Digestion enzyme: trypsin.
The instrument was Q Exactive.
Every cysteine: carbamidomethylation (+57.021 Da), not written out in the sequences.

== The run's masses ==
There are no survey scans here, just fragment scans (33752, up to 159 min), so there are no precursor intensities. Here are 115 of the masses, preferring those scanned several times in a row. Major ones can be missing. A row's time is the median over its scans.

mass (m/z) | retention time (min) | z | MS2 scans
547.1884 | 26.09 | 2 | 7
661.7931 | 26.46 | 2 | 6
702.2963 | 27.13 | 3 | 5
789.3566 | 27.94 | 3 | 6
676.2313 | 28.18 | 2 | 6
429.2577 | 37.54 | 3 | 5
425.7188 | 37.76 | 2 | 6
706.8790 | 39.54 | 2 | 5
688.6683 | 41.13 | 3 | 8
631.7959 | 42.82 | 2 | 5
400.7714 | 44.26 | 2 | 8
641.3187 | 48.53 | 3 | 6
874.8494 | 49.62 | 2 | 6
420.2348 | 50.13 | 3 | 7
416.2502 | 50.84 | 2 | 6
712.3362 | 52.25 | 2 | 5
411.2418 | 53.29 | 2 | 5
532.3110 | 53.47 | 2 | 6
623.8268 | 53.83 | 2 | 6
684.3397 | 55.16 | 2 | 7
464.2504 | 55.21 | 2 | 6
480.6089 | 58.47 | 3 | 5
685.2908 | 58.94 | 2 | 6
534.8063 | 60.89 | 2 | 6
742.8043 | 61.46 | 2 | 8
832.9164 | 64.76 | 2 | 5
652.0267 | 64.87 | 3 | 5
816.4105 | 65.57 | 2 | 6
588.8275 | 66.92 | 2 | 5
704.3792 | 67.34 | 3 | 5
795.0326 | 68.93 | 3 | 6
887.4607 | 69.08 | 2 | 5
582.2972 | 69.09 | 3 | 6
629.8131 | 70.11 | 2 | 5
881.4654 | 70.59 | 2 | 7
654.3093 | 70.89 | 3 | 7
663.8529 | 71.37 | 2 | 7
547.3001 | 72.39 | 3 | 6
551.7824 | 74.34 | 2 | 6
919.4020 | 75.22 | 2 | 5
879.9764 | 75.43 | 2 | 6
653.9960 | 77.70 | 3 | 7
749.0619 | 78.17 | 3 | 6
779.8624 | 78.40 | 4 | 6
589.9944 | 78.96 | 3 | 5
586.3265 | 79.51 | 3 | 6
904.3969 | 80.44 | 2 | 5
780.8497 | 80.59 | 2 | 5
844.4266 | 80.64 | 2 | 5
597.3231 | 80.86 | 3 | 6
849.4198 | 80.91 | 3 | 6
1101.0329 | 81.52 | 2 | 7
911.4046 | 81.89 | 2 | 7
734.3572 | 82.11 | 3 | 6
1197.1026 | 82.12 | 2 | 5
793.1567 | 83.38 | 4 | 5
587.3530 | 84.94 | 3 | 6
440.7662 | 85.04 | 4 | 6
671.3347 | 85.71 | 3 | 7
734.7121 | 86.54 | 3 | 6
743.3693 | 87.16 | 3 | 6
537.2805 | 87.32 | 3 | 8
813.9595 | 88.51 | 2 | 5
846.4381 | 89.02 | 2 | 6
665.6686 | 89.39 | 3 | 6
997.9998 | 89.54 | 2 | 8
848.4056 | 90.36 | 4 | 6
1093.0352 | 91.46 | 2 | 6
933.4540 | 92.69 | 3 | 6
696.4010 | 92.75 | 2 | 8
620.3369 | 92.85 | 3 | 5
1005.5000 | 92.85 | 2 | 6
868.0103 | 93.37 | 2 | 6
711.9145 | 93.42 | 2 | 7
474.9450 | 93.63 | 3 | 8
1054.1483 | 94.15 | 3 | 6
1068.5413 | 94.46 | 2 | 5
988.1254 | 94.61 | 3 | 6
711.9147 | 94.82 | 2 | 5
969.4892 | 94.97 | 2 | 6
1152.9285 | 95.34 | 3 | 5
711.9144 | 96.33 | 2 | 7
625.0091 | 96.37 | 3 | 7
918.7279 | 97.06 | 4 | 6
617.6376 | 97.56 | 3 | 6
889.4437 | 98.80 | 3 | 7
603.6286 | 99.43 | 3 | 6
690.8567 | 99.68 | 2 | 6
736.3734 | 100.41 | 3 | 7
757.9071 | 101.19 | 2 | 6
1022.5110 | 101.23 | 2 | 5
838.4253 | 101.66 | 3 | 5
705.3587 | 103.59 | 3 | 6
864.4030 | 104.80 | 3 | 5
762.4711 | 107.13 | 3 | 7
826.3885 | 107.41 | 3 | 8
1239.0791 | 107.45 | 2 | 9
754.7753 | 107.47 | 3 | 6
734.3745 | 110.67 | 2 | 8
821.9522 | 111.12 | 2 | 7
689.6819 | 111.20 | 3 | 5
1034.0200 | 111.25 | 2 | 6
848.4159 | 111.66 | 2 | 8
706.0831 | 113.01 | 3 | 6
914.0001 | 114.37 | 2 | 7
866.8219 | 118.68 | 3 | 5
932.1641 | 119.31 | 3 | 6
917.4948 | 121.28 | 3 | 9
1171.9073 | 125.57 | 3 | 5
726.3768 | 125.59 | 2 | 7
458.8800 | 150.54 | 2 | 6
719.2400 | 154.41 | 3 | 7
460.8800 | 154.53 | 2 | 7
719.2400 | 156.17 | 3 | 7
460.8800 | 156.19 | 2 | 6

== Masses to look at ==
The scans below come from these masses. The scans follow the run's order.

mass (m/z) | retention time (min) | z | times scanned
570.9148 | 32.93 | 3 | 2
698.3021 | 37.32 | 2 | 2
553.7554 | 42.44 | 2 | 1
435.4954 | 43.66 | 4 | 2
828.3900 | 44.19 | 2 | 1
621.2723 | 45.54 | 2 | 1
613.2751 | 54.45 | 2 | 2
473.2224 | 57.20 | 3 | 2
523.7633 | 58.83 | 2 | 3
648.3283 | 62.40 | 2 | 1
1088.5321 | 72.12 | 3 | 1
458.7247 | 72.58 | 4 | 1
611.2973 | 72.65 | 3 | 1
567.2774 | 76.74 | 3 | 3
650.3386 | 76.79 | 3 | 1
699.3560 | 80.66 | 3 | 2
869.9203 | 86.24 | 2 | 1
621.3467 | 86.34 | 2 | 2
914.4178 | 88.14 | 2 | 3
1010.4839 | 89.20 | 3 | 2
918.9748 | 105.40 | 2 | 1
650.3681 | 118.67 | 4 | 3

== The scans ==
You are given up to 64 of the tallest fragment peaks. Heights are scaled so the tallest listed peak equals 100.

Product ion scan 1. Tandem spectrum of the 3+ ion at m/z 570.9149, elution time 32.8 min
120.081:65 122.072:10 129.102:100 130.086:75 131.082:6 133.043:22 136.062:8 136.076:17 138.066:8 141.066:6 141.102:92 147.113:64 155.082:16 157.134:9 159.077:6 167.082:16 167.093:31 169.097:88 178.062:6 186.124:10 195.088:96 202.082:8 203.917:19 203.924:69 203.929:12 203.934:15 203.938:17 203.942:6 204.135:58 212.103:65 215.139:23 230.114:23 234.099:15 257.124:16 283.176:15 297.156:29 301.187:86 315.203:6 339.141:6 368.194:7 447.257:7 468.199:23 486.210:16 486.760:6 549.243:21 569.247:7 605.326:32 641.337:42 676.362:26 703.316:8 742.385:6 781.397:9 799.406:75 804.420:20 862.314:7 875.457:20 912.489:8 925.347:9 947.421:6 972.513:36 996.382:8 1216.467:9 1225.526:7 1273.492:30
Sequence: HGGSFTCDDRYNPGK - 99%
Interpreted peaks:
120.081 65 imm F
122.072 10 ?
129.102 100 y1-H2O
130.086 75 y1-NH3
131.082 6 ?
133.043 22 imm C(cam)
136.062 8 ?
136.076 17 imm Y
138.066 8 ?
141.066 6 ?
141.102 92 ?
147.113 64 y1
155.082 16 ?
157.134 9 ?
159.077 6 ?
167.082 16 ?
167.093 31 a2
169.097 88 ?
178.062 6 ?
186.124 10 y2-H2O
195.088 96 b2
202.082 8 int GGS
203.917 19 ?
203.924 69 ?
203.929 12 ?
203.934 15 ?
203.938 17 ?
203.942 6 ?
204.135 58 y2
212.103 65 ?
215.139 23 ?
230.114 23 ?
234.099 15 b3-H2O
257.124 16 ?
283.176 15 y3-H2O
297.156 29 ?
301.187 86 y3
315.203 6 ?
339.141 6 b4
368.194 7 ?
447.257 7 ?
468.199 23 b5-H2O
486.210 16 b5
486.760 6 ?
549.243 21 int DRYN
569.247 7 b6-H2O
605.326 32 ?
641.337 42 ?
676.362 26 ?
703.316 8 ?
742.385 6 ?
781.397 9 ?
799.406 75 ?
804.420 20 ?
862.314 7 b8
875.457 20 ?
912.489 8 ?
925.347 9 ?
947.421 6 y8-NH3
972.513 36 ?
996.382 8 ?
1216.467 9 ?
1225.526 7 y10
1273.492 30 ?
Probably co-isolated: ASAIGTPNTGPR [z=2] - b2 = 159.077, b3 = 230.114, y6 = 641.337, y7 = 742.385, y8 = 799.406, y9 = 912.489

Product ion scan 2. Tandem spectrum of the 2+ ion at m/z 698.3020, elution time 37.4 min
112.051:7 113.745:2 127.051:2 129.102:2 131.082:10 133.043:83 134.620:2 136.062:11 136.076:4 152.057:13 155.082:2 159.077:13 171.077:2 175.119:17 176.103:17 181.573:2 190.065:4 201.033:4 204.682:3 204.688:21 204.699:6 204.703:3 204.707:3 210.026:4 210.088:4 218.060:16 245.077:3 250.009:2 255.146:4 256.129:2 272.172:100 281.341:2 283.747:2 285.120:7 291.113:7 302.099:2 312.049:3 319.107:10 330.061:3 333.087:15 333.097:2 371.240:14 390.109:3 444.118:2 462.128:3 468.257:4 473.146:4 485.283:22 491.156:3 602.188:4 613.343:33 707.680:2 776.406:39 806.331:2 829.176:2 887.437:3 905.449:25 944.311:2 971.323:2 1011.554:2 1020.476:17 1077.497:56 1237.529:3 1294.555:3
Sequence: TGCGDEYQNVPR - 99%
Interpreted peaks:
112.051 7 ?
113.745 2 ?
127.051 2 ?
129.102 2 ?
131.082 10 a2
133.043 83 imm C(cam)
134.620 2 ?
136.062 11 ?
136.076 4 imm Y
152.057 13 ?
155.082 2 ?
159.077 13 b2
171.077 2 ?
175.119 17 y1
176.103 17 ?
181.573 2 ?
190.065 4 int GC-CO
201.033 4 ?
204.682 3 ?
204.688 21 ?
204.699 6 ?
204.703 3 ?
204.707 3 ?
210.026 4 ?
210.088 4 ?
218.060 16 int GC
245.077 3 int DE
250.009 2 ?
255.146 4 y2-NH3
256.129 2 ?
272.172 100 y2
281.341 2 ?
283.747 2 ?
285.120 7 ?
291.113 7 a3
302.099 2 int GDE
312.049 3 ?
319.107 10 b3
330.061 3 ?
333.087 15 int CGD
333.097 2 ?
371.240 14 y3
390.109 3 int GCGD
444.118 2 ?
462.128 3 int CGDE
468.257 4 y4-NH3
473.146 4 b5-H2O
485.283 22 y4
491.156 3 b5
602.188 4 b6-H2O
613.343 33 y5
707.680 2 ?
776.406 39 y6
806.331 2 ?
829.176 2 ?
887.437 3 y7-H2O
905.449 25 y7
944.311 2 ?
971.323 2 ?
1011.554 2 ?
1020.476 17 y8
1077.497 56 y9
1237.529 3 y10
1294.555 3 y11

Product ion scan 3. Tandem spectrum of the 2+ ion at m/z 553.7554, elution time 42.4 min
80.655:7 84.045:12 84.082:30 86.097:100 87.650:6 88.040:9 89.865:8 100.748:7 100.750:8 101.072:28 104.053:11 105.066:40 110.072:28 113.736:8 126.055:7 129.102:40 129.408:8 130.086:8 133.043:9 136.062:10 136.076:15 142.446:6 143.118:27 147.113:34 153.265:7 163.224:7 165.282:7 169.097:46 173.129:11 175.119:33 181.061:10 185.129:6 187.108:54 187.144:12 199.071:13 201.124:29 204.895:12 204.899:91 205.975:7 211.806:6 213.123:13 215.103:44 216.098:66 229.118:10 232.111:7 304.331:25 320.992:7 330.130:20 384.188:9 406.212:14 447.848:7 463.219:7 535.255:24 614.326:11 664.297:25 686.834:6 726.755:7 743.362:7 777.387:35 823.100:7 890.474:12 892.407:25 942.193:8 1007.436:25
Sequence: VDDLEECVK - 99%
Interpreted peaks:
80.655 7 ?
84.045 12 imm E-H2O
84.082 30 imm K-NH3
86.097 100 imm L/I
87.650 6 ?
88.040 9 imm D
89.865 8 ?
100.748 7 ?
100.750 8 ?
101.072 28 ?
104.053 11 ?
105.066 40 ?
110.072 28 ?
113.736 8 ?
126.055 7 ?
129.102 40 y1-H2O
129.408 8 ?
130.086 8 y1-NH3
133.043 9 imm C(cam)
136.062 10 ?
136.076 15 ?
142.446 6 ?
143.118 27 ?
147.113 34 y1
153.265 7 ?
163.224 7 ?
165.282 7 ?
169.097 46 ?
173.129 11 ?
175.119 33 ?
181.061 10 ?
185.129 6 ?
187.108 54 a2
187.144 12 ?
199.071 13 ?
201.124 29 ?
204.895 12 ?
204.899 91 ?
205.975 7 ?
211.806 6 ?
213.123 13 ?
215.103 44 b2
216.098 66 ?
229.118 10 ?
232.111 7 ?
304.331 25 ?
320.992 7 ?
330.130 20 b3
384.188 9 ?
406.212 14 y3
447.848 7 ?
463.219 7 ?
535.255 24 y4
614.326 11 ?
664.297 25 y5
686.834 6 ?
726.755 7 ?
743.362 7 ?
777.387 35 y6
823.100 7 ?
890.474 12 ?
892.407 25 y7
942.193 8 ?
1007.436 25 y8

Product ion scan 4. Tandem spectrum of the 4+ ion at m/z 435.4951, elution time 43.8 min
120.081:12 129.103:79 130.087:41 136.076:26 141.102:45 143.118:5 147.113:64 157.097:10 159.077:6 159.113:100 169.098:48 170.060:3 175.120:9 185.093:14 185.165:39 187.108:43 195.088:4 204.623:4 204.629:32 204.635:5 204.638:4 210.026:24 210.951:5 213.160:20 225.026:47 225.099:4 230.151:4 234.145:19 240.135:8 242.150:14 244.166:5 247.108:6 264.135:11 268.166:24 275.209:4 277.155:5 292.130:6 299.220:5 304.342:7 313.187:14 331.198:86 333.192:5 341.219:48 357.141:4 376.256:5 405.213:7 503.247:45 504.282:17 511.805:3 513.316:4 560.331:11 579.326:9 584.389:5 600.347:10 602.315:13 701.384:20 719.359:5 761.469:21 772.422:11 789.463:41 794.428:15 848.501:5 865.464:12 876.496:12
Sequence: VIQYLASVAGHSHTKK - 99%
Interpreted peaks:
120.081 12 ?
129.103 79 y1-H2O
130.087 41 y1-NH3
136.076 26 imm Y
141.102 45 ?
143.118 5 ?
147.113 64 y1
157.097 10 ?
159.077 6 ?
159.113 100 ?
169.098 48 ?
170.060 3 ?
175.120 9 ?
185.093 14 ?
185.165 39 a2
187.108 43 ?
195.088 4 ?
204.623 4 ?
204.629 32 ?
204.635 5 ?
204.638 4 ?
210.026 24 ?
210.951 5 ?
213.160 20 b2
225.026 47 ?
225.099 4 ?
230.151 4 ?
234.145 19 ?
240.135 8 ?
242.150 14 ?
244.166 5 ?
247.108 6 ?
264.135 11 ?
268.166 24 ?
275.209 4 y2
277.155 5 ?
292.130 6 ?
299.220 5 ?
304.342 7 ?
313.187 14 ?
331.198 86 ?
333.192 5 ?
341.219 48 b3
357.141 4 ?
376.256 5 y3
405.213 7 int IQY
503.247 45 ?
504.282 17 b4
511.805 3 ?
513.316 4 y4
560.331 11 ?
579.326 9 ?
584.389 5 ?
600.347 10 y5
602.315 13 ?
701.384 20 ?
719.359 5 ?
761.469 21 ?
772.422 11 ?
789.463 41 ?
794.428 15 y7
848.501 5 ?
865.464 12 y8
876.496 12 ?

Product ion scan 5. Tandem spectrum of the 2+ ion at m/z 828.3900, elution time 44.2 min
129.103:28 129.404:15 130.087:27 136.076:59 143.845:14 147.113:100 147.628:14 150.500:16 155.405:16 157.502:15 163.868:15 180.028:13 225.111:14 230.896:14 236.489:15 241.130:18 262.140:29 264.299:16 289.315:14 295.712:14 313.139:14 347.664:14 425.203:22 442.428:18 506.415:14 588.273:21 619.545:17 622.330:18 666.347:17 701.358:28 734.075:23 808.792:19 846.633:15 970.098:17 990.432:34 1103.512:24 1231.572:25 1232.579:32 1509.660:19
Sequence: TRDSQICELQYDK - 99%
Interpreted peaks:
129.103 28 y1-H2O
129.404 15 ?
130.087 27 y1-NH3
136.076 59 imm Y
143.845 14 ?
147.113 100 y1
147.628 14 ?
150.500 16 ?
155.405 16 ?
157.502 15 ?
163.868 15 ?
180.028 13 ?
225.111 14 ?
230.896 14 ?
236.489 15 ?
241.130 18 b2-NH3
262.140 29 y2
264.299 16 ?
289.315 14 ?
295.712 14 ?
313.139 14 ?
347.664 14 ?
425.203 22 y3
442.428 18 ?
506.415 14 ?
588.273 21 b5
619.545 17 ?
622.330 18 ?
666.347 17 y5
701.358 28 b6
734.075 23 ?
808.792 19 ?
846.633 15 ?
970.098 17 ?
990.432 34 b8
1103.512 24 b9
1231.572 25 b10
1232.579 32 b10 iso1
1509.660 19 b12

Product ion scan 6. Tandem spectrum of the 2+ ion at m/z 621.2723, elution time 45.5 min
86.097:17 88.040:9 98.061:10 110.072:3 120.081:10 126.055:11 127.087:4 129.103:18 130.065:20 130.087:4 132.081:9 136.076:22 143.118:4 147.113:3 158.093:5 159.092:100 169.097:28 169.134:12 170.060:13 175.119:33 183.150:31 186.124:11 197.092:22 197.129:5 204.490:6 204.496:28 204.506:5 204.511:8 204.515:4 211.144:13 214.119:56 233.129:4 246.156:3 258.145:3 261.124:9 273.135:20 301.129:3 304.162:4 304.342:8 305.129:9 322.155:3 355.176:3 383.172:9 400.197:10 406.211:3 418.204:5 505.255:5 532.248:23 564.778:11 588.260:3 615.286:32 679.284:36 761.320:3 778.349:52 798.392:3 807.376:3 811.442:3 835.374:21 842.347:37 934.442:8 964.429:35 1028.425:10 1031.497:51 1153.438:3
Sequence: VNWYM[Oxidation]NNER - 99%
Interpreted peaks:
86.097 17 ?
88.040 9 ?
98.061 10 ?
110.072 3 ?
120.081 10 ?
126.055 11 ?
127.087 4 ?
129.103 18 ?
130.065 20 ?
130.087 4 ?
132.081 9 ?
136.076 22 imm Y
143.118 4 ?
147.113 3 ?
158.093 5 y1-NH3
159.092 100 imm W
169.097 28 ?
169.134 12 ?
170.060 13 ?
175.119 33 y1
183.150 31 ?
186.124 11 a2
197.092 22 b2-NH3
197.129 5 ?
204.490 6 ?
204.496 28 ?
204.506 5 ?
204.511 8 ?
204.515 4 ?
211.144 13 ?
214.119 56 b2
233.129 4 ?
246.156 3 ?
258.145 3 ?
261.124 9 ?
273.135 20 ?
301.129 3 ?
304.162 4 y2
304.342 8 ?
305.129 9 ?
322.155 3 ?
355.176 3 ?
383.172 9 b3-NH3
400.197 10 b3
406.211 3 ?
418.204 5 y3
505.255 5 ?
532.248 23 y4
564.778 11 ?
588.260 3 ?
615.286 32 y5-CH4SO
679.284 36 y5
761.320 3 ?
778.349 52 y6-CH4SO
798.392 3 ?
807.376 3 ?
811.442 3 ?
835.374 21 ?
842.347 37 y6
934.442 8 ?
964.429 35 y7-CH4SO
1028.425 10 y7
1031.497 51 ?
1153.438 3 ?

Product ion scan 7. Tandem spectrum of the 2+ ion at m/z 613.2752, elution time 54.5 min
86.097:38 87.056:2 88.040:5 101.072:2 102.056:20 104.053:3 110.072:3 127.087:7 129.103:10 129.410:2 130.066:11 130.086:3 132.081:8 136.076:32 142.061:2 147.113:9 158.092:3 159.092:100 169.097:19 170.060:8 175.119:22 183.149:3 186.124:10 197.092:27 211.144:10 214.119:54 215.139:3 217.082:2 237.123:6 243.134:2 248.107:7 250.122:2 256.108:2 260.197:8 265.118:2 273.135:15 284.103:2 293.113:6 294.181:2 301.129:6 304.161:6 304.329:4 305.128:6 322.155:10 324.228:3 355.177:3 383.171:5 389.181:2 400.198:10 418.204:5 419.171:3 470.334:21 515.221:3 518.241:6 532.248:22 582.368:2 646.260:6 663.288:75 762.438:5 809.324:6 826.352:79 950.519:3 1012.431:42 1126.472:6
Against scan 6, the neutral mass is about 15.99 Da lighter. Recurring here: scan 6's b2, b3, y1, y2, y3 and y4. Moved by the same mass: that scan's y5 to 663.288, y6 to 826.352, y7 to 1012.431.
Sequence: VNWYMNNER - 99%
Interpreted peaks:
86.097 38 ?
87.056 2 imm N
88.040 5 ?
101.072 2 ?
102.056 20 imm E
104.053 3 imm M
110.072 3 ?
127.087 7 ?
129.103 10 ?
129.410 2 ?
130.066 11 ?
130.086 3 ?
132.081 8 ?
136.076 32 imm Y
142.061 2 ?
147.113 9 ?
158.092 3 y1-NH3
159.092 100 imm W
169.097 19 ?
170.060 8 ?
175.119 22 y1
183.149 3 ?
186.124 10 a2
197.092 27 b2-NH3
211.144 10 ?
214.119 54 b2
215.139 3 ?
217.082 2 ?
237.123 6 ?
243.134 2 ?
248.107 7 ?
250.122 2 ?
256.108 2 ?
260.197 8 ?
265.118 2 ?
273.135 15 int NW-CO
284.103 2 ?
293.113 6 ?
294.181 2 ?
301.129 6 int NW
304.161 6 y2
304.329 4 ?
305.128 6 ?
322.155 10 ?
324.228 3 ?
355.177 3 ?
383.171 5 b3-NH3
389.181 2 ?
400.198 10 b3
418.204 5 y3
419.171 3 ?
470.334 21 ?
515.221 3 y4-NH3
518.241 6 ?
532.248 22 y4
582.368 2 ?
646.260 6 y5-NH3
663.288 75 y5
762.438 5 ?
809.324 6 y6-NH3
826.352 79 y6
950.519 3 ?
1012.431 42 y7
1126.472 6 y8

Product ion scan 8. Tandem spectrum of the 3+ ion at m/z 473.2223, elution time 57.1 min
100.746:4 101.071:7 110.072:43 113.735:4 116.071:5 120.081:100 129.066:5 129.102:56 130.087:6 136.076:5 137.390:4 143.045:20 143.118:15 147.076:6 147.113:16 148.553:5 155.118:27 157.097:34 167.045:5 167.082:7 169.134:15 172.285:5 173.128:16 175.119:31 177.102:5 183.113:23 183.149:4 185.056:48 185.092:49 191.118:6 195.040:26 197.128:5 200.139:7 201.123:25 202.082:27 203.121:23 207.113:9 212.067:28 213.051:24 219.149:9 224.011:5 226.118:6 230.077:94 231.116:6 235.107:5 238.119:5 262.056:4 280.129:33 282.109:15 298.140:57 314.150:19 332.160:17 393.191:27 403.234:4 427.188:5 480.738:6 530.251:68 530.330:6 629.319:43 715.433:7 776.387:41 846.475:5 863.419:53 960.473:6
Sequence: DNLDPSFVHSMR - 99%
Interpreted peaks:
100.746 4 ?
101.071 7 ?
110.072 43 imm H
113.735 4 ?
116.071 5 ?
120.081 100 imm F
129.066 5 ?
129.102 56 ?
130.087 6 ?
136.076 5 ?
137.390 4 ?
143.045 20 ?
143.118 15 ?
147.076 6 ?
147.113 16 ?
148.553 5 ?
155.118 27 ?
157.097 34 int PS-CO
167.045 5 ?
167.082 7 int PS-H2O
169.134 15 ?
172.285 5 ?
173.128 16 ?
175.119 31 y1
177.102 5 ?
183.113 23 ?
183.149 4 ?
185.056 48 ?
185.092 49 int PS
191.118 6 ?
195.040 26 ?
197.128 5 ?
200.139 7 ?
201.123 25 ?
202.082 27 a2
203.121 23 ?
207.113 9 int SF-CO
212.067 28 b2-H2O
213.051 24 b2-NH3
219.149 9 ?
224.011 5 ?
226.118 6 ?
230.077 94 b2
231.116 6 ?
235.107 5 int SF
238.119 5 ?
262.056 4 ?
280.129 33 ?
282.109 15 ?
298.140 57 ?
314.150 19 int PSF-H2O
332.160 17 int PSF
393.191 27 y3
403.234 4 ?
427.188 5 ?
480.738 6 y8^2+
530.251 68 y4
530.330 6 ?
629.319 43 y5
715.433 7 ?
776.387 41 y6
846.475 5 ?
863.419 53 y7
960.473 6 y8

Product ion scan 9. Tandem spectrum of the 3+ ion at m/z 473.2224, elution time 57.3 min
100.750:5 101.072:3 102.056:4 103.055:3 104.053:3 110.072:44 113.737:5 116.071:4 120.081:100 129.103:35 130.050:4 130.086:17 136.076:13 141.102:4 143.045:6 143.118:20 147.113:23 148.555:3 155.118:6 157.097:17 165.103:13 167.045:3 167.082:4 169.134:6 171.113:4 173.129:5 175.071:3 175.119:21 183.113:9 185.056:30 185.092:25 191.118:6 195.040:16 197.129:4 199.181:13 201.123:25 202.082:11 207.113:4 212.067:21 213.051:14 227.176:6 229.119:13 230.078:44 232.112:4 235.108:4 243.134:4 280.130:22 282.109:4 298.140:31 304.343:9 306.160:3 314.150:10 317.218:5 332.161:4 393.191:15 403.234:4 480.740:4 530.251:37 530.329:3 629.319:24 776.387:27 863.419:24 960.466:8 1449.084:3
Same precursor as scan 8 and at about the same time. Recurring here: that scan's y1, y3, y4, y5, y6, y7, y8 and y8^2+.
Sequence: DNLDPSFVHSMR - 99%
Interpreted peaks:
100.750 5 ?
101.072 3 ?
102.056 4 ?
103.055 3 ?
104.053 3 imm M
110.072 44 imm H
113.737 5 ?
116.071 4 ?
120.081 100 imm F
129.103 35 ?
130.050 4 ?
130.086 17 ?
136.076 13 ?
141.102 4 ?
143.045 6 ?
143.118 20 ?
147.113 23 ?
148.555 3 ?
155.118 6 ?
157.097 17 int PS-CO
165.103 13 ?
167.045 3 ?
167.082 4 int PS-H2O
169.134 6 ?
171.113 4 ?
173.129 5 ?
175.071 3 ?
175.119 21 y1
183.113 9 ?
185.056 30 ?
185.092 25 int PS
191.118 6 ?
195.040 16 ?
197.129 4 ?
199.181 13 ?
201.123 25 int LD-CO
202.082 11 a2
207.113 4 int SF-CO
212.067 21 b2-H2O
213.051 14 b2-NH3
227.176 6 ?
229.119 13 int LD
230.078 44 b2
232.112 4 ?
235.108 4 int SF
243.134 4 ?
280.130 22 ?
282.109 4 ?
298.140 31 ?
304.343 9 ?
306.160 3 y2
314.150 10 int PSF-H2O
317.218 5 ?
332.161 4 int PSF
393.191 15 y3
403.234 4 ?
480.740 4 y8^2+
530.251 37 y4
530.329 3 ?
629.319 24 y5
776.387 27 y6
863.419 24 y7
960.466 8 y8
1449.084 3 ?

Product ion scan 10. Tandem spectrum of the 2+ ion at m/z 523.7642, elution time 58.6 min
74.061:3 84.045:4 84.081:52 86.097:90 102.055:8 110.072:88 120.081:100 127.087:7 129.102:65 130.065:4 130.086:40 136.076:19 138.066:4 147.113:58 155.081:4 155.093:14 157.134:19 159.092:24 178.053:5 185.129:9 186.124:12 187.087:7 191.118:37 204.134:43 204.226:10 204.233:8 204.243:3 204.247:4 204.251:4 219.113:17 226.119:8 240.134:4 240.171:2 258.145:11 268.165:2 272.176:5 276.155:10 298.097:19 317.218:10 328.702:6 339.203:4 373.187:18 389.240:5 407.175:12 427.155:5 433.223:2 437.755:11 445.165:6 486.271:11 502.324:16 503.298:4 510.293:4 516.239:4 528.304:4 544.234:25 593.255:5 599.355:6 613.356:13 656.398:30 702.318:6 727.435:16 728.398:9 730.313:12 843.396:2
Sequence: HCFVWIGK - 99%
Interpreted peaks:
74.061 3 ?
84.045 4 ?
84.081 52 imm K-NH3
86.097 90 imm L/I
102.055 8 ?
110.072 88 imm H
120.081 100 imm F
127.087 7 ?
129.102 65 y1-H2O
130.065 4 ?
130.086 40 y1-NH3
136.076 19 ?
138.066 4 ?
147.113 58 y1
155.081 4 ?
155.093 14 ?
157.134 19 ?
159.092 24 imm W
178.053 5 ?
185.129 9 ?
186.124 12 y2-H2O
187.087 7 ?
191.118 37 ?
204.134 43 y2
204.226 10 ?
204.233 8 ?
204.243 3 ?
204.247 4 ?
204.251 4 ?
219.113 17 ?
226.119 8 ?
240.134 4 ?
240.171 2 ?
258.145 11 ?
268.165 2 ?
272.176 5 ?
276.155 10 ?
298.097 19 b2
317.218 10 y3
328.702 6 ?
339.203 4 ?
373.187 18 ?
389.240 5 ?
407.175 12 int CFV
427.155 5 b3-H2O
433.223 2 int FVW
437.755 11 ?
445.165 6 b3
486.271 11 y4-NH3
502.324 16 ?
503.298 4 y4
510.293 4 ?
516.239 4 a4
528.304 4 ?
544.234 25 b4
593.255 5 int CFVW
599.355 6 ?
613.356 13 ?
656.398 30 ?
702.318 6 a5
727.435 16 ?
728.398 9 ?
730.313 12 b5
843.396 2 b6

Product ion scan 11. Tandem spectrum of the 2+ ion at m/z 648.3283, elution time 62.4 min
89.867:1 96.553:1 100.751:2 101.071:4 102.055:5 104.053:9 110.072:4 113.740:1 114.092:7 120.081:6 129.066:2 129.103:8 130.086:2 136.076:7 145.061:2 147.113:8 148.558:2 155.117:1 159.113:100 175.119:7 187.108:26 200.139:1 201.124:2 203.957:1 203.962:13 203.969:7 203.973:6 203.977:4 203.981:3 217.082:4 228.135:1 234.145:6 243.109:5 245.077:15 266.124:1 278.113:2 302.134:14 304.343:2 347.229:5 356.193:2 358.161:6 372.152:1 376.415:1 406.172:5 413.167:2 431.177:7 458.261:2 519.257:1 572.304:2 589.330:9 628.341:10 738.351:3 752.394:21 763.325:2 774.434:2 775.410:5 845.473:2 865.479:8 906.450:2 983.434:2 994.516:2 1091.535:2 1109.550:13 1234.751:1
Sequence: SVDEIYNQLSK - 99%
Interpreted peaks:
89.867 1 ?
96.553 1 ?
100.751 2 ?
101.071 4 imm Q
102.055 5 imm E
104.053 9 ?
110.072 4 ?
113.740 1 ?
114.092 7 ?
120.081 6 ?
129.066 2 ?
129.103 8 y1-H2O
130.086 2 y1-NH3
136.076 7 imm Y
145.061 2 ?
147.113 8 y1
148.558 2 ?
155.117 1 ?
159.113 100 a2
175.119 7 ?
187.108 26 b2
200.139 1 ?
201.124 2 int LS
203.957 1 ?
203.962 13 ?
203.969 7 ?
203.973 6 ?
203.977 4 ?
203.981 3 ?
217.082 4 int DE-CO
228.135 1 ?
234.145 6 y2
243.109 5 int NQ
245.077 15 int DE
266.124 1 ?
278.113 2 int YN
302.134 14 b3
304.343 2 ?
347.229 5 y3
356.193 2 int NQL
358.161 6 int DEI
372.152 1 ?
376.415 1 ?
406.172 5 int YNQ
413.167 2 b4-H2O
431.177 7 b4
458.261 2 y4-NH3
519.257 1 int IYNQ
572.304 2 y5-NH3
589.330 9 y5
628.341 10 ?
738.351 3 ?
752.394 21 y6
763.325 2 ?
774.434 2 ?
775.410 5 ?
845.473 2 ?
865.479 8 y7
906.450 2 ?
983.434 2 ?
994.516 2 y8
1091.535 2 y9-H2O
1109.550 13 y9
1234.751 1 ?

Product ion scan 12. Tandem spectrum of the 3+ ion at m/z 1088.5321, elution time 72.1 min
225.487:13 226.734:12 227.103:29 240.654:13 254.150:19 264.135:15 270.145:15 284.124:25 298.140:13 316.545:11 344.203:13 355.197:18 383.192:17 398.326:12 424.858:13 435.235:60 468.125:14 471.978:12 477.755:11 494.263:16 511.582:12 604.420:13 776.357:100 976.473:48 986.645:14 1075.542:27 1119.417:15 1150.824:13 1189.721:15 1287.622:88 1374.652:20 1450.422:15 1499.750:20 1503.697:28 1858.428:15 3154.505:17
Sequence: VTAPEGVSTVGKPYGM[Oxidation]GLESPDVSLPEDYPR - 60%; or another sequence or form - 40%
Interpreted peaks:
225.487 13 ?
226.734 12 ?
227.103 29 int PE
240.654 13 ?
254.150 19 b3-H2O
264.135 15 ?
270.145 15 int TAP
284.124 25 int PEG
298.140 13 int APE
316.545 11 ?
344.203 13 ?
355.197 18 ?
383.192 17 int PEGV
398.326 12 ?
424.858 13 ?
435.235 60 y3
468.125 14 ?
471.978 12 ?
477.755 11 ?
494.263 16 ?
511.582 12 ?
604.420 13 ?
776.357 100 y6
976.473 48 y8
986.645 14 ?
1075.542 27 y9
1119.417 15 ?
1150.824 13 ?
1189.721 15 ?
1287.622 88 y11
1374.652 20 y12
1450.422 15 ?
1499.750 20 ?
1503.697 28 y13
1858.428 15 ?
3154.505 17 ?

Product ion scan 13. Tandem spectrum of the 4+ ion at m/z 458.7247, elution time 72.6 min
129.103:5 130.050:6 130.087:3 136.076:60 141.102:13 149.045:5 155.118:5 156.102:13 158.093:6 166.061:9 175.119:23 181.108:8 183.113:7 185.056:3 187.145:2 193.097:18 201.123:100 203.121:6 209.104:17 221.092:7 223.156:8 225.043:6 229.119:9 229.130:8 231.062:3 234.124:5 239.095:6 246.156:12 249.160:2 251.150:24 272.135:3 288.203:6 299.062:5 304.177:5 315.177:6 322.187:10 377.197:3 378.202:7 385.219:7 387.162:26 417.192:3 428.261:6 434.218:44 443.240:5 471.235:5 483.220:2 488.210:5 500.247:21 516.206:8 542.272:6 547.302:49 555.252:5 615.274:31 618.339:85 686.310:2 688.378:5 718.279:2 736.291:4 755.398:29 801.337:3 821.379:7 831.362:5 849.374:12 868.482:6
Sequence: DIRDDEGYLHALGMAR - 99%
Interpreted peaks:
129.103 5 ?
130.050 6 ?
130.087 3 ?
136.076 60 imm Y
141.102 13 ?
149.045 5 ?
155.118 5 ?
156.102 13 ?
158.093 6 y1-NH3
166.061 9 ?
175.119 23 y1
181.108 8 int HA-CO
183.113 7 ?
185.056 3 ?
187.145 2 ?
193.097 18 int GY-CO
201.123 100 a2
203.121 6 ?
209.104 17 int HA
221.092 7 int GY
223.156 8 int LH-CO
225.043 6 ?
229.119 9 b2
229.130 8 y2-NH3
231.062 3 int DD
234.124 5 ?
239.095 6 ?
246.156 12 y2
249.160 2 ?
251.150 24 int LH
272.135 3 int RD
288.203 6 ?
299.062 5 ?
304.177 5 ?
315.177 6 ?
322.187 10 int LHA
377.197 3 y3
378.202 7 y7^2+
385.219 7 b3
387.162 26 int RDD
417.192 3 y4-NH3
428.261 6 ?
434.218 44 y4
443.240 5 ?
471.235 5 int GYLH
483.220 2 ?
488.210 5 ?
500.247 21 b4
516.206 8 int RDDE
542.272 6 ?
547.302 49 y5
555.252 5 ?
615.274 31 b5
618.339 85 y6
686.310 2 ?
688.378 5 ?
718.279 2 ?
736.291 4 ?
755.398 29 y7
801.337 3 b7
821.379 7 ?
831.362 5 ?
849.374 12 ?
868.482 6 y8

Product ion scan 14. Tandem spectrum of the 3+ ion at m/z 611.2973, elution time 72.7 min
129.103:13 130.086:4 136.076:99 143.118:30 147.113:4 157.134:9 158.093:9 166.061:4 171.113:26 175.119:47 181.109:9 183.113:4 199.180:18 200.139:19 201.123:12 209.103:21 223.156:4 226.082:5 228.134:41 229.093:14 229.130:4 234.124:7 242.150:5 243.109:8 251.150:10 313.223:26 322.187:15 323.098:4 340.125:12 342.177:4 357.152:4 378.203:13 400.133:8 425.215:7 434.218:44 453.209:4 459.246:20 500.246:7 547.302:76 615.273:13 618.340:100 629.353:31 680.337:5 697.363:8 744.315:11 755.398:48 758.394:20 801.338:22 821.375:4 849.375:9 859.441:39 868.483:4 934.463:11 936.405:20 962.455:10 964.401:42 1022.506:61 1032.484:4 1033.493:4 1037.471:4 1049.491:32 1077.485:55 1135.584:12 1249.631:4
Same neutral mass as scan 13, at another charge and at about the same time. The peaks in common include that scan's b7, y1, y4, y5, y6, y7, y7^2+ and y8.
Sequence: DIRDDEGYLHALGMAR - 99%
Interpreted peaks:
129.103 13 ?
130.086 4 ?
136.076 99 imm Y
143.118 30 ?
147.113 4 ?
157.134 9 ?
158.093 9 y1-NH3
166.061 4 ?
171.113 26 ?
175.119 47 y1
181.109 9 int HA-CO
183.113 4 ?
199.180 18 ?
200.139 19 ?
201.123 12 a2
209.103 21 int HA
223.156 4 int LH-CO
226.082 5 ?
228.134 41 ?
229.093 14 ?
229.130 4 y2-NH3
234.124 7 ?
242.150 5 int ALG
243.109 8 ?
251.150 10 int LH
313.223 26 ?
322.187 15 ?
323.098 4 ?
340.125 12 ?
342.177 4 ?
357.152 4 ?
378.203 13 y7^2+
400.133 8 ?
425.215 7 ?
434.218 44 y4
453.209 4 ?
459.246 20 ?
500.246 7 b4
547.302 76 y5
615.273 13 b5
618.340 100 y6
629.353 31 ?
680.337 5 ?
697.363 8 ?
744.315 11 b6
755.398 48 y7
758.394 20 ?
801.338 22 b7
821.375 4 ?
849.375 9 ?
859.441 39 ?
868.483 4 y8
934.463 11 ?
936.405 20 a8
962.455 10 ?
964.401 42 b8
1022.506 61 ?
1032.484 4 ?
1033.493 4 ?
1037.471 4 ?
1049.491 32 a9
1077.485 55 b9
1135.584 12 ?
1249.631 4 ?
Probably co-isolated: IGGIQNNIYTEGLHFR [z=3] - b2 = 171.113, b3 = 228.134, y2 = 322.187, y3 = 459.246, y5 = 629.353, b7 = 697.363, y6 = 758.394, y7 = 859.441, y8 = 1022.506, y9 = 1135.584, y10 = 1249.631

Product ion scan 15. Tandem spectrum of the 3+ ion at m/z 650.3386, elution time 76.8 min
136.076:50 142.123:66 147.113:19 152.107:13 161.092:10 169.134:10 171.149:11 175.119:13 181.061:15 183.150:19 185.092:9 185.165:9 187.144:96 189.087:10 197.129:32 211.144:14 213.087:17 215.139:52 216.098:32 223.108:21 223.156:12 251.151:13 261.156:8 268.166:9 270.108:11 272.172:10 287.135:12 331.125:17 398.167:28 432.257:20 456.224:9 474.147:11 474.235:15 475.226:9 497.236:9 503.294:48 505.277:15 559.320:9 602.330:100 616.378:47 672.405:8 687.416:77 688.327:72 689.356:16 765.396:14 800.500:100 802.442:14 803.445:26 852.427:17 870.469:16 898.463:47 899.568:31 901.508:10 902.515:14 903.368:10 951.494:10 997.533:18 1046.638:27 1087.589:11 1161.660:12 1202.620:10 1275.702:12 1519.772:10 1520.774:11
Sequence: ITSQDENDFVLALAREK - 99%
Interpreted peaks:
136.076 50 ?
142.123 66 ?
147.113 19 y1
152.107 13 ?
161.092 10 ?
169.134 10 ?
171.149 11 ?
175.119 13 ?
181.061 15 ?
183.150 19 ?
185.092 9 ?
185.165 9 ?
187.144 96 a2
189.087 10 ?
197.129 32 b2-H2O
211.144 14 ?
213.087 17 ?
215.139 52 b2
216.098 32 ?
223.108 21 ?
223.156 12 ?
251.151 13 ?
261.156 8 ?
268.166 9 ?
270.108 11 ?
272.172 10 ?
287.135 12 ?
331.125 17 int SQD
398.167 28 ?
432.257 20 y3
456.224 9 ?
474.147 11 int DEND
474.235 15 ?
475.226 9 ?
497.236 9 ?
503.294 48 y4
505.277 15 ?
559.320 9 ?
602.330 100 ?
616.378 47 y5
672.405 8 ?
687.416 77 y6
688.327 72 ?
689.356 16 ?
765.396 14 ?
800.500 100 y7
802.442 14 ?
803.445 26 ?
852.427 17 ?
870.469 16 ?
898.463 47 ?
899.568 31 y8
901.508 10 ?
902.515 14 ?
903.368 10 b8
951.494 10 ?
997.533 18 ?
1046.638 27 y9
1087.589 11 ?
1161.660 12 y10
1202.620 10 ?
1275.702 12 y11
1519.772 10 y13
1520.774 11 y13 iso1

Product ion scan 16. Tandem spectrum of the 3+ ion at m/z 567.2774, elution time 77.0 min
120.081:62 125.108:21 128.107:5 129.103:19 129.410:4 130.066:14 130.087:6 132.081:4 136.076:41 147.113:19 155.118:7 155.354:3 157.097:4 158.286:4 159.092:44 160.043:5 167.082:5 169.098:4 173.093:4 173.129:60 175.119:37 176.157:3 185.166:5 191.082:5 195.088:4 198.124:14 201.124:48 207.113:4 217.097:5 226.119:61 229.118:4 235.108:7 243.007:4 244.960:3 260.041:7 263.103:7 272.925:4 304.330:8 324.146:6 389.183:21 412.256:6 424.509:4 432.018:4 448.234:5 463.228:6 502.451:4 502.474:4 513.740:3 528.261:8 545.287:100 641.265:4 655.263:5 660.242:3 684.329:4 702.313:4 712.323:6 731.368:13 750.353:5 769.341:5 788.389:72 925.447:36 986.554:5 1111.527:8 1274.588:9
Sequence: LSPQYWHGWPCLR - 99%
Interpreted peaks:
120.081 62 ?
125.108 21 ?
128.107 5 ?
129.103 19 ?
129.410 4 ?
130.066 14 ?
130.087 6 ?
132.081 4 ?
136.076 41 imm Y
147.113 19 ?
155.118 7 ?
155.354 3 ?
157.097 4 ?
158.286 4 ?
159.092 44 imm W
160.043 5 ?
167.082 5 ?
169.098 4 ?
173.093 4 ?
173.129 60 a2
175.119 37 y1
176.157 3 ?
185.166 5 ?
191.082 5 ?
195.088 4 int HG
198.124 14 int PQ-CO
201.124 48 b2
207.113 4 ?
217.097 5 ?
226.119 61 int PQ
229.118 4 ?
235.108 7 ?
243.007 4 ?
244.960 3 ?
260.041 7 ?
263.103 7 ?
272.925 4 ?
304.330 8 ?
324.146 6 int WH
389.183 21 int PQY
412.256 6 ?
424.509 4 ?
432.018 4 ?
448.234 5 y3
463.228 6 y7^2+
502.451 4 ?
502.474 4 ?
513.740 3 ?
528.261 8 y4-NH3
545.287 100 y4
641.265 4 ?
655.263 5 ?
660.242 3 ?
684.329 4 ?
702.313 4 ?
712.323 6 int PQYWH
731.368 13 y5
750.353 5 y11^2+
769.341 5 int PQYWHG
788.389 72 y6
925.447 36 y7
986.554 5 ?
1111.527 8 y8
1274.588 9 y9

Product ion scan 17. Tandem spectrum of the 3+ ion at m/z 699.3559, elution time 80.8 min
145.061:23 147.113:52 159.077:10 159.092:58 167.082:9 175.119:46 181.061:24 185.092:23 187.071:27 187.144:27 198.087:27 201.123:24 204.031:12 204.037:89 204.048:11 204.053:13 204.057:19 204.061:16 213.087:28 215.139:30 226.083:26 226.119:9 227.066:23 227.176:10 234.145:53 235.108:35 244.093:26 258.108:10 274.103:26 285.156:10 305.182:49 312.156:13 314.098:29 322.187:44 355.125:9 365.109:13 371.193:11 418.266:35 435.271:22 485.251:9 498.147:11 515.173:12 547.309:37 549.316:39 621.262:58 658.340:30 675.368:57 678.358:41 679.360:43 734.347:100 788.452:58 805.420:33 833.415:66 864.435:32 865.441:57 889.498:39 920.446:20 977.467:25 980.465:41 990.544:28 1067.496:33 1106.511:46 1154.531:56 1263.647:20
Sequence: GYRDEIVSGETTLQELASK - 99%
Interpreted peaks:
145.061 23 ?
147.113 52 y1
159.077 10 ?
159.092 58 ?
167.082 9 ?
175.119 46 ?
181.061 24 ?
185.092 23 ?
187.071 27 ?
187.144 27 ?
198.087 27 ?
201.123 24 y4-NH3^2+
204.031 12 ?
204.037 89 ?
204.048 11 ?
204.053 13 ?
204.057 19 ?
204.061 16 ?
213.087 28 ?
215.139 30 ?
226.083 26 ?
226.119 9 ?
227.066 23 ?
227.176 10 ?
234.145 53 y2
235.108 35 ?
244.093 26 ?
258.108 10 ?
274.103 26 int SGE
285.156 10 ?
305.182 49 y3
312.156 13 ?
314.098 29 ?
322.187 44 ?
355.125 9 ?
365.109 13 ?
371.193 11 int LQE
418.266 35 y4
435.271 22 ?
485.251 9 ?
498.147 11 ?
515.173 12 ?
547.309 37 y5
549.316 39 ?
621.262 58 b5
658.340 30 y6-NH3
675.368 57 y6
678.358 41 ?
679.360 43 ?
734.347 100 b6
788.452 58 y7
805.420 33 a7
833.415 66 b7
864.435 32 ?
865.441 57 ?
889.498 39 y8
920.446 20 b8
977.467 25 b9
980.465 41 ?
990.544 28 y9
1067.496 33 ?
1106.511 46 b10
1154.531 56 ?
1263.647 20 y12

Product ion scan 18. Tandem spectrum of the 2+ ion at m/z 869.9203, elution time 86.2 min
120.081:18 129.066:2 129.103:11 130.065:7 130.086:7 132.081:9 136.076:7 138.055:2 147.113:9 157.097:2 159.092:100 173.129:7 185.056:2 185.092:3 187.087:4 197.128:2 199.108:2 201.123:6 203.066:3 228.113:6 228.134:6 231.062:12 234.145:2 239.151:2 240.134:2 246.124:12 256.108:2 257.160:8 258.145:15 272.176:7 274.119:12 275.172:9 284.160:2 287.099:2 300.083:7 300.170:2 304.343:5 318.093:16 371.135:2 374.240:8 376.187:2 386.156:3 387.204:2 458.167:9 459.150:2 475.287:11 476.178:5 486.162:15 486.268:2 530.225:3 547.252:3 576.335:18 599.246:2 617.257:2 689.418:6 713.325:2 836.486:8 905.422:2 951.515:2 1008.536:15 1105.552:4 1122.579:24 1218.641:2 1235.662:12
Sequence: DDSWLNGDFITTVQK - 99%
Interpreted peaks:
120.081 18 imm F
129.066 2 ?
129.103 11 y1-H2O
130.065 7 ?
130.086 7 y1-NH3
132.081 9 ?
136.076 7 ?
138.055 2 ?
147.113 9 y1
157.097 2 ?
159.092 100 imm W
173.129 7 int TV-CO
185.056 2 ?
185.092 3 ?
187.087 4 ?
197.128 2 ?
199.108 2 ?
201.123 6 int TV
203.066 3 a2
228.113 6 ?
228.134 6 int LN
231.062 12 b2
234.145 2 ?
239.151 2 ?
240.134 2 ?
246.124 12 int SW-CO
256.108 2 int SW-H2O
257.160 8 y2-H2O
258.145 15 y2-NH3
272.176 7 int WL-CO
274.119 12 int SW
275.172 9 y2
284.160 2 ?
287.099 2 int NGD
300.083 7 b3-H2O
300.170 2 int WL
304.343 5 ?
318.093 16 b3
371.135 2 ?
374.240 8 y3
376.187 2 int DFI
386.156 3 ?
387.204 2 int SWL
458.167 9 ?
459.150 2 ?
475.287 11 y4
476.178 5 ?
486.162 15 b4-H2O
486.268 2 ?
530.225 3 ?
547.252 3 ?
576.335 18 y5
599.246 2 b5-H2O
617.257 2 b5
689.418 6 y6
713.325 2 ?
836.486 8 y7
905.422 2 ?
951.515 2 y8
1008.536 15 y9
1105.552 4 y10-NH3
1122.579 24 y10
1218.641 2 y11-NH3
1235.662 12 y11

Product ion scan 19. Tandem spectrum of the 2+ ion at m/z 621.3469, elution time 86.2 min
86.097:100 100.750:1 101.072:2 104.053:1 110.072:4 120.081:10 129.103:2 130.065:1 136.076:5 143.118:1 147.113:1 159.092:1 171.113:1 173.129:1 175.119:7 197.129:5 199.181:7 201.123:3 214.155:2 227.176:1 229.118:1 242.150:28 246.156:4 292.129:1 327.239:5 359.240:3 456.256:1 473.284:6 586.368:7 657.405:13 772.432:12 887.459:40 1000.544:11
Sequence: AGLIDDALNLAR - 99%
Interpreted peaks:
86.097 100 imm L/I
100.750 1 ?
101.072 2 a2
104.053 1 ?
110.072 4 ?
120.081 10 ?
129.103 2 ?
130.065 1 ?
136.076 5 ?
143.118 1 int GL-CO
147.113 1 ?
159.092 1 ?
171.113 1 int GL
173.129 1 ?
175.119 7 y1
197.129 5 ?
199.181 7 int LI-CO
201.123 3 int ID-CO
214.155 2 a3
227.176 1 int LI
229.118 1 int ID
242.150 28 b3
246.156 4 y2
292.129 1 ?
327.239 5 ?
359.240 3 y3
456.256 1 y4-NH3
473.284 6 y4
586.368 7 y5
657.405 13 y6
772.432 12 y7
887.459 40 y8
1000.544 11 y9

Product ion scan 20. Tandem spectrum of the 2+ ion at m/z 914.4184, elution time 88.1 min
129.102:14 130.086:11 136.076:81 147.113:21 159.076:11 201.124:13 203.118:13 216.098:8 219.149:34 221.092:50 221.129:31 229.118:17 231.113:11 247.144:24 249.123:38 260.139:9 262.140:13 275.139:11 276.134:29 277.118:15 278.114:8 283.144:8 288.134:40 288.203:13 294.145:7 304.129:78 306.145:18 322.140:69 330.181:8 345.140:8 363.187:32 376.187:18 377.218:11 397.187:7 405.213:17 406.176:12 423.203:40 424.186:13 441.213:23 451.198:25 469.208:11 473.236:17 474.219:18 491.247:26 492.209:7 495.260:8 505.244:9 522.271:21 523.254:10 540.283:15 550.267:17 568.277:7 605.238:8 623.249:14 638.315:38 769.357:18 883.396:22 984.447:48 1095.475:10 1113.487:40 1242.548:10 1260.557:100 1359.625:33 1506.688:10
Sequence: YGTFVFETNMFQTDK - 99%
Interpreted peaks:
129.102 14 y1-H2O
130.086 11 y1-NH3
136.076 81 imm Y
147.113 21 y1
159.076 11 int GT
201.124 13 ?
203.118 13 ?
216.098 8 int TN
219.149 34 int FV-CO
221.092 50 b2
221.129 31 int TF-CO
229.118 17 ?
231.113 11 int TF-H2O
247.144 24 int FV
249.123 38 int TF
260.139 9 ?
262.140 13 y2
275.139 11 ?
276.134 29 int FQ
277.118 15 int FE
278.114 8 ?
283.144 8 ?
288.134 40 int GTF-H2O
288.203 13 ?
294.145 7 a3
304.129 78 b3-H2O
306.145 18 int GTF
322.140 69 b3
330.181 8 ?
345.140 8 int ETN
363.187 32 y3
376.187 18 int VFE
377.218 11 ?
397.187 7 ?
405.213 17 int GTFV
406.176 12 ?
423.203 40 ?
424.186 13 ?
441.213 23 a4
451.198 25 b4-H2O
469.208 11 b4
473.236 17 y4-H2O
474.219 18 y4-NH3
491.247 26 y4
492.209 7 int FETN
495.260 8 int TFVF
505.244 9 ?
522.271 21 ?
523.254 10 int FVFE
540.283 15 a5
550.267 17 b5-H2O
568.277 7 b5
605.238 8 ?
623.249 14 ?
638.315 38 y5
769.357 18 y6
883.396 22 y7
984.447 48 y8
1095.475 10 y9-H2O
1113.487 40 y9
1242.548 10 y10-H2O
1260.557 100 y10
1359.625 33 y11
1506.688 10 y12

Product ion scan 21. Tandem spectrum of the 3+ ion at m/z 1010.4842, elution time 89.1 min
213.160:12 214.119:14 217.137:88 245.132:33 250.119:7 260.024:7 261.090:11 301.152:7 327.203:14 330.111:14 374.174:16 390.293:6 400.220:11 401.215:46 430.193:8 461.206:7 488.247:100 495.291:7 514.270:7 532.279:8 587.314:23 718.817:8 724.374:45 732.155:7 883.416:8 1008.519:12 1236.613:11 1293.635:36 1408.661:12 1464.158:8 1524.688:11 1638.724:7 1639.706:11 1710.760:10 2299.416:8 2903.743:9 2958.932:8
Sequence: IMESVNVIIGTYADDDGPMGNIHVSPER - 90%
Interpreted peaks:
213.160 12 int VI
214.119 14 int VN
217.137 88 a2
245.132 33 b2
250.119 7 ?
260.024 7 ?
261.090 11 int ME
301.152 7 int SVN
327.203 14 int NVI
330.111 14 ?
374.174 16 b3
390.293 6 ?
400.220 11 int SVNV
401.215 46 y3
430.193 8 int ESVN
461.206 7 b4
488.247 100 y4
495.291 7 ?
514.270 7 ?
532.279 8 ?
587.314 23 y5
718.817 8 ?
724.374 45 y6
732.155 7 ?
883.416 8 ?
1008.519 12 y9
1236.613 11 y11
1293.635 36 y12
1408.661 12 y13
1464.158 8 ?
1524.688 11 ?
1638.724 7 y15
1639.706 11 ?
1710.760 10 ?
2299.416 8 ?
2903.743 9 ?
2958.932 8 ?

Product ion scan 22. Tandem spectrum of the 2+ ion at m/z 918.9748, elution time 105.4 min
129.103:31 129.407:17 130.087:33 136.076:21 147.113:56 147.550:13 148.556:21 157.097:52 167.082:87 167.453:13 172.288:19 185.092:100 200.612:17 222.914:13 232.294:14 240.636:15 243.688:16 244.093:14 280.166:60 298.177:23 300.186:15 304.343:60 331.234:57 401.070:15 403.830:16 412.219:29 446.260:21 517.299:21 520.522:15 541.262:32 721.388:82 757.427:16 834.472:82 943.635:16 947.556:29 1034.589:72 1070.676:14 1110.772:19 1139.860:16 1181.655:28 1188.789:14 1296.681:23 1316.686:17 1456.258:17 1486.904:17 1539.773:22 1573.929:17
Sequence: PSLNEDFSILGFADAIK - 99%
Interpreted peaks:
129.103 31 y1-H2O
129.407 17 ?
130.087 33 y1-NH3
136.076 21 ?
147.113 56 y1
147.550 13 ?
148.556 21 ?
157.097 52 a2
167.082 87 b2-H2O
167.453 13 ?
172.288 19 ?
185.092 100 b2
200.612 17 ?
222.914 13 ?
232.294 14 ?
240.636 15 ?
243.688 16 ?
244.093 14 int NE
280.166 60 b3-H2O
298.177 23 b3
300.186 15 ?
304.343 60 ?
331.234 57 y3
401.070 15 ?
403.830 16 ?
412.219 29 b4
446.260 21 y4
517.299 21 y5
520.522 15 ?
541.262 32 b5
721.388 82 y7
757.427 16 ?
834.472 82 y8
943.635 16 ?
947.556 29 y9
1034.589 72 y10
1070.676 14 ?
1110.772 19 ?
1139.860 16 ?
1181.655 28 y11
1188.789 14 ?
1296.681 23 y12
1316.686 17 ?
1456.258 17 ?
1486.904 17 ?
1539.773 22 y14
1573.929 17 ?

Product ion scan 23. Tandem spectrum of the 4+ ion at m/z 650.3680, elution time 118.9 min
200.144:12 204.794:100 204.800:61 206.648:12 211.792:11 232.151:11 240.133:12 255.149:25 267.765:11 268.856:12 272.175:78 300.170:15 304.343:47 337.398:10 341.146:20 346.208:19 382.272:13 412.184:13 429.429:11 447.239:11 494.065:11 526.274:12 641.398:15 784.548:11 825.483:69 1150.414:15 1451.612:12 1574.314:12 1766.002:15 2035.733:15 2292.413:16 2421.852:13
Sequence: unassigned

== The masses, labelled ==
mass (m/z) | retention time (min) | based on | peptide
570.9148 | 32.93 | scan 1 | HGGSFTCDDRYNPGK
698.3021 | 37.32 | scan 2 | TGCGDEYQNVPR
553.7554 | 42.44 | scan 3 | VDDLEECVK
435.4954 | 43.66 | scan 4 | VIQYLASVAGHSHTKK
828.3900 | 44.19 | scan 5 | TRDSQICELQYDK
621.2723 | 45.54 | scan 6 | VNWYM[Oxidation]NNER
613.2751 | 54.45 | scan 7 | VNWYMNNER
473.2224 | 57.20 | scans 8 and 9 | DNLDPSFVHSMR
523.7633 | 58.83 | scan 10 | HCFVWIGK
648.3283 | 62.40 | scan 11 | SVDEIYNQLSK
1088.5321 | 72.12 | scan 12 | VTAPEGVSTVGKPYGM[Oxidation]GLESPDVSLPEDYPR (uncertain)
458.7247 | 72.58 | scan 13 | DIRDDEGYLHALGMAR
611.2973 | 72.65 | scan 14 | DIRDDEGYLHALGMAR
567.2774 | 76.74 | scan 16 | LSPQYWHGWPCLR
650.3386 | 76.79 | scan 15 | ITSQDENDFVLALAREK
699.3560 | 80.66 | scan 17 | GYRDEIVSGETTLQELASK
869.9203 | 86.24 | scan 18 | DDSWLNGDFITTVQK
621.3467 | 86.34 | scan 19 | AGLIDDALNLAR
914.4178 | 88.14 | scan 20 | YGTFVFETNMFQTDK
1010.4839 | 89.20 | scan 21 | IMESVNVIIGTYADDDGPMGNIHVSPER
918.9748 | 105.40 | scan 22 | PSLNEDFSILGFADAIK
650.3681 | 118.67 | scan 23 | unknown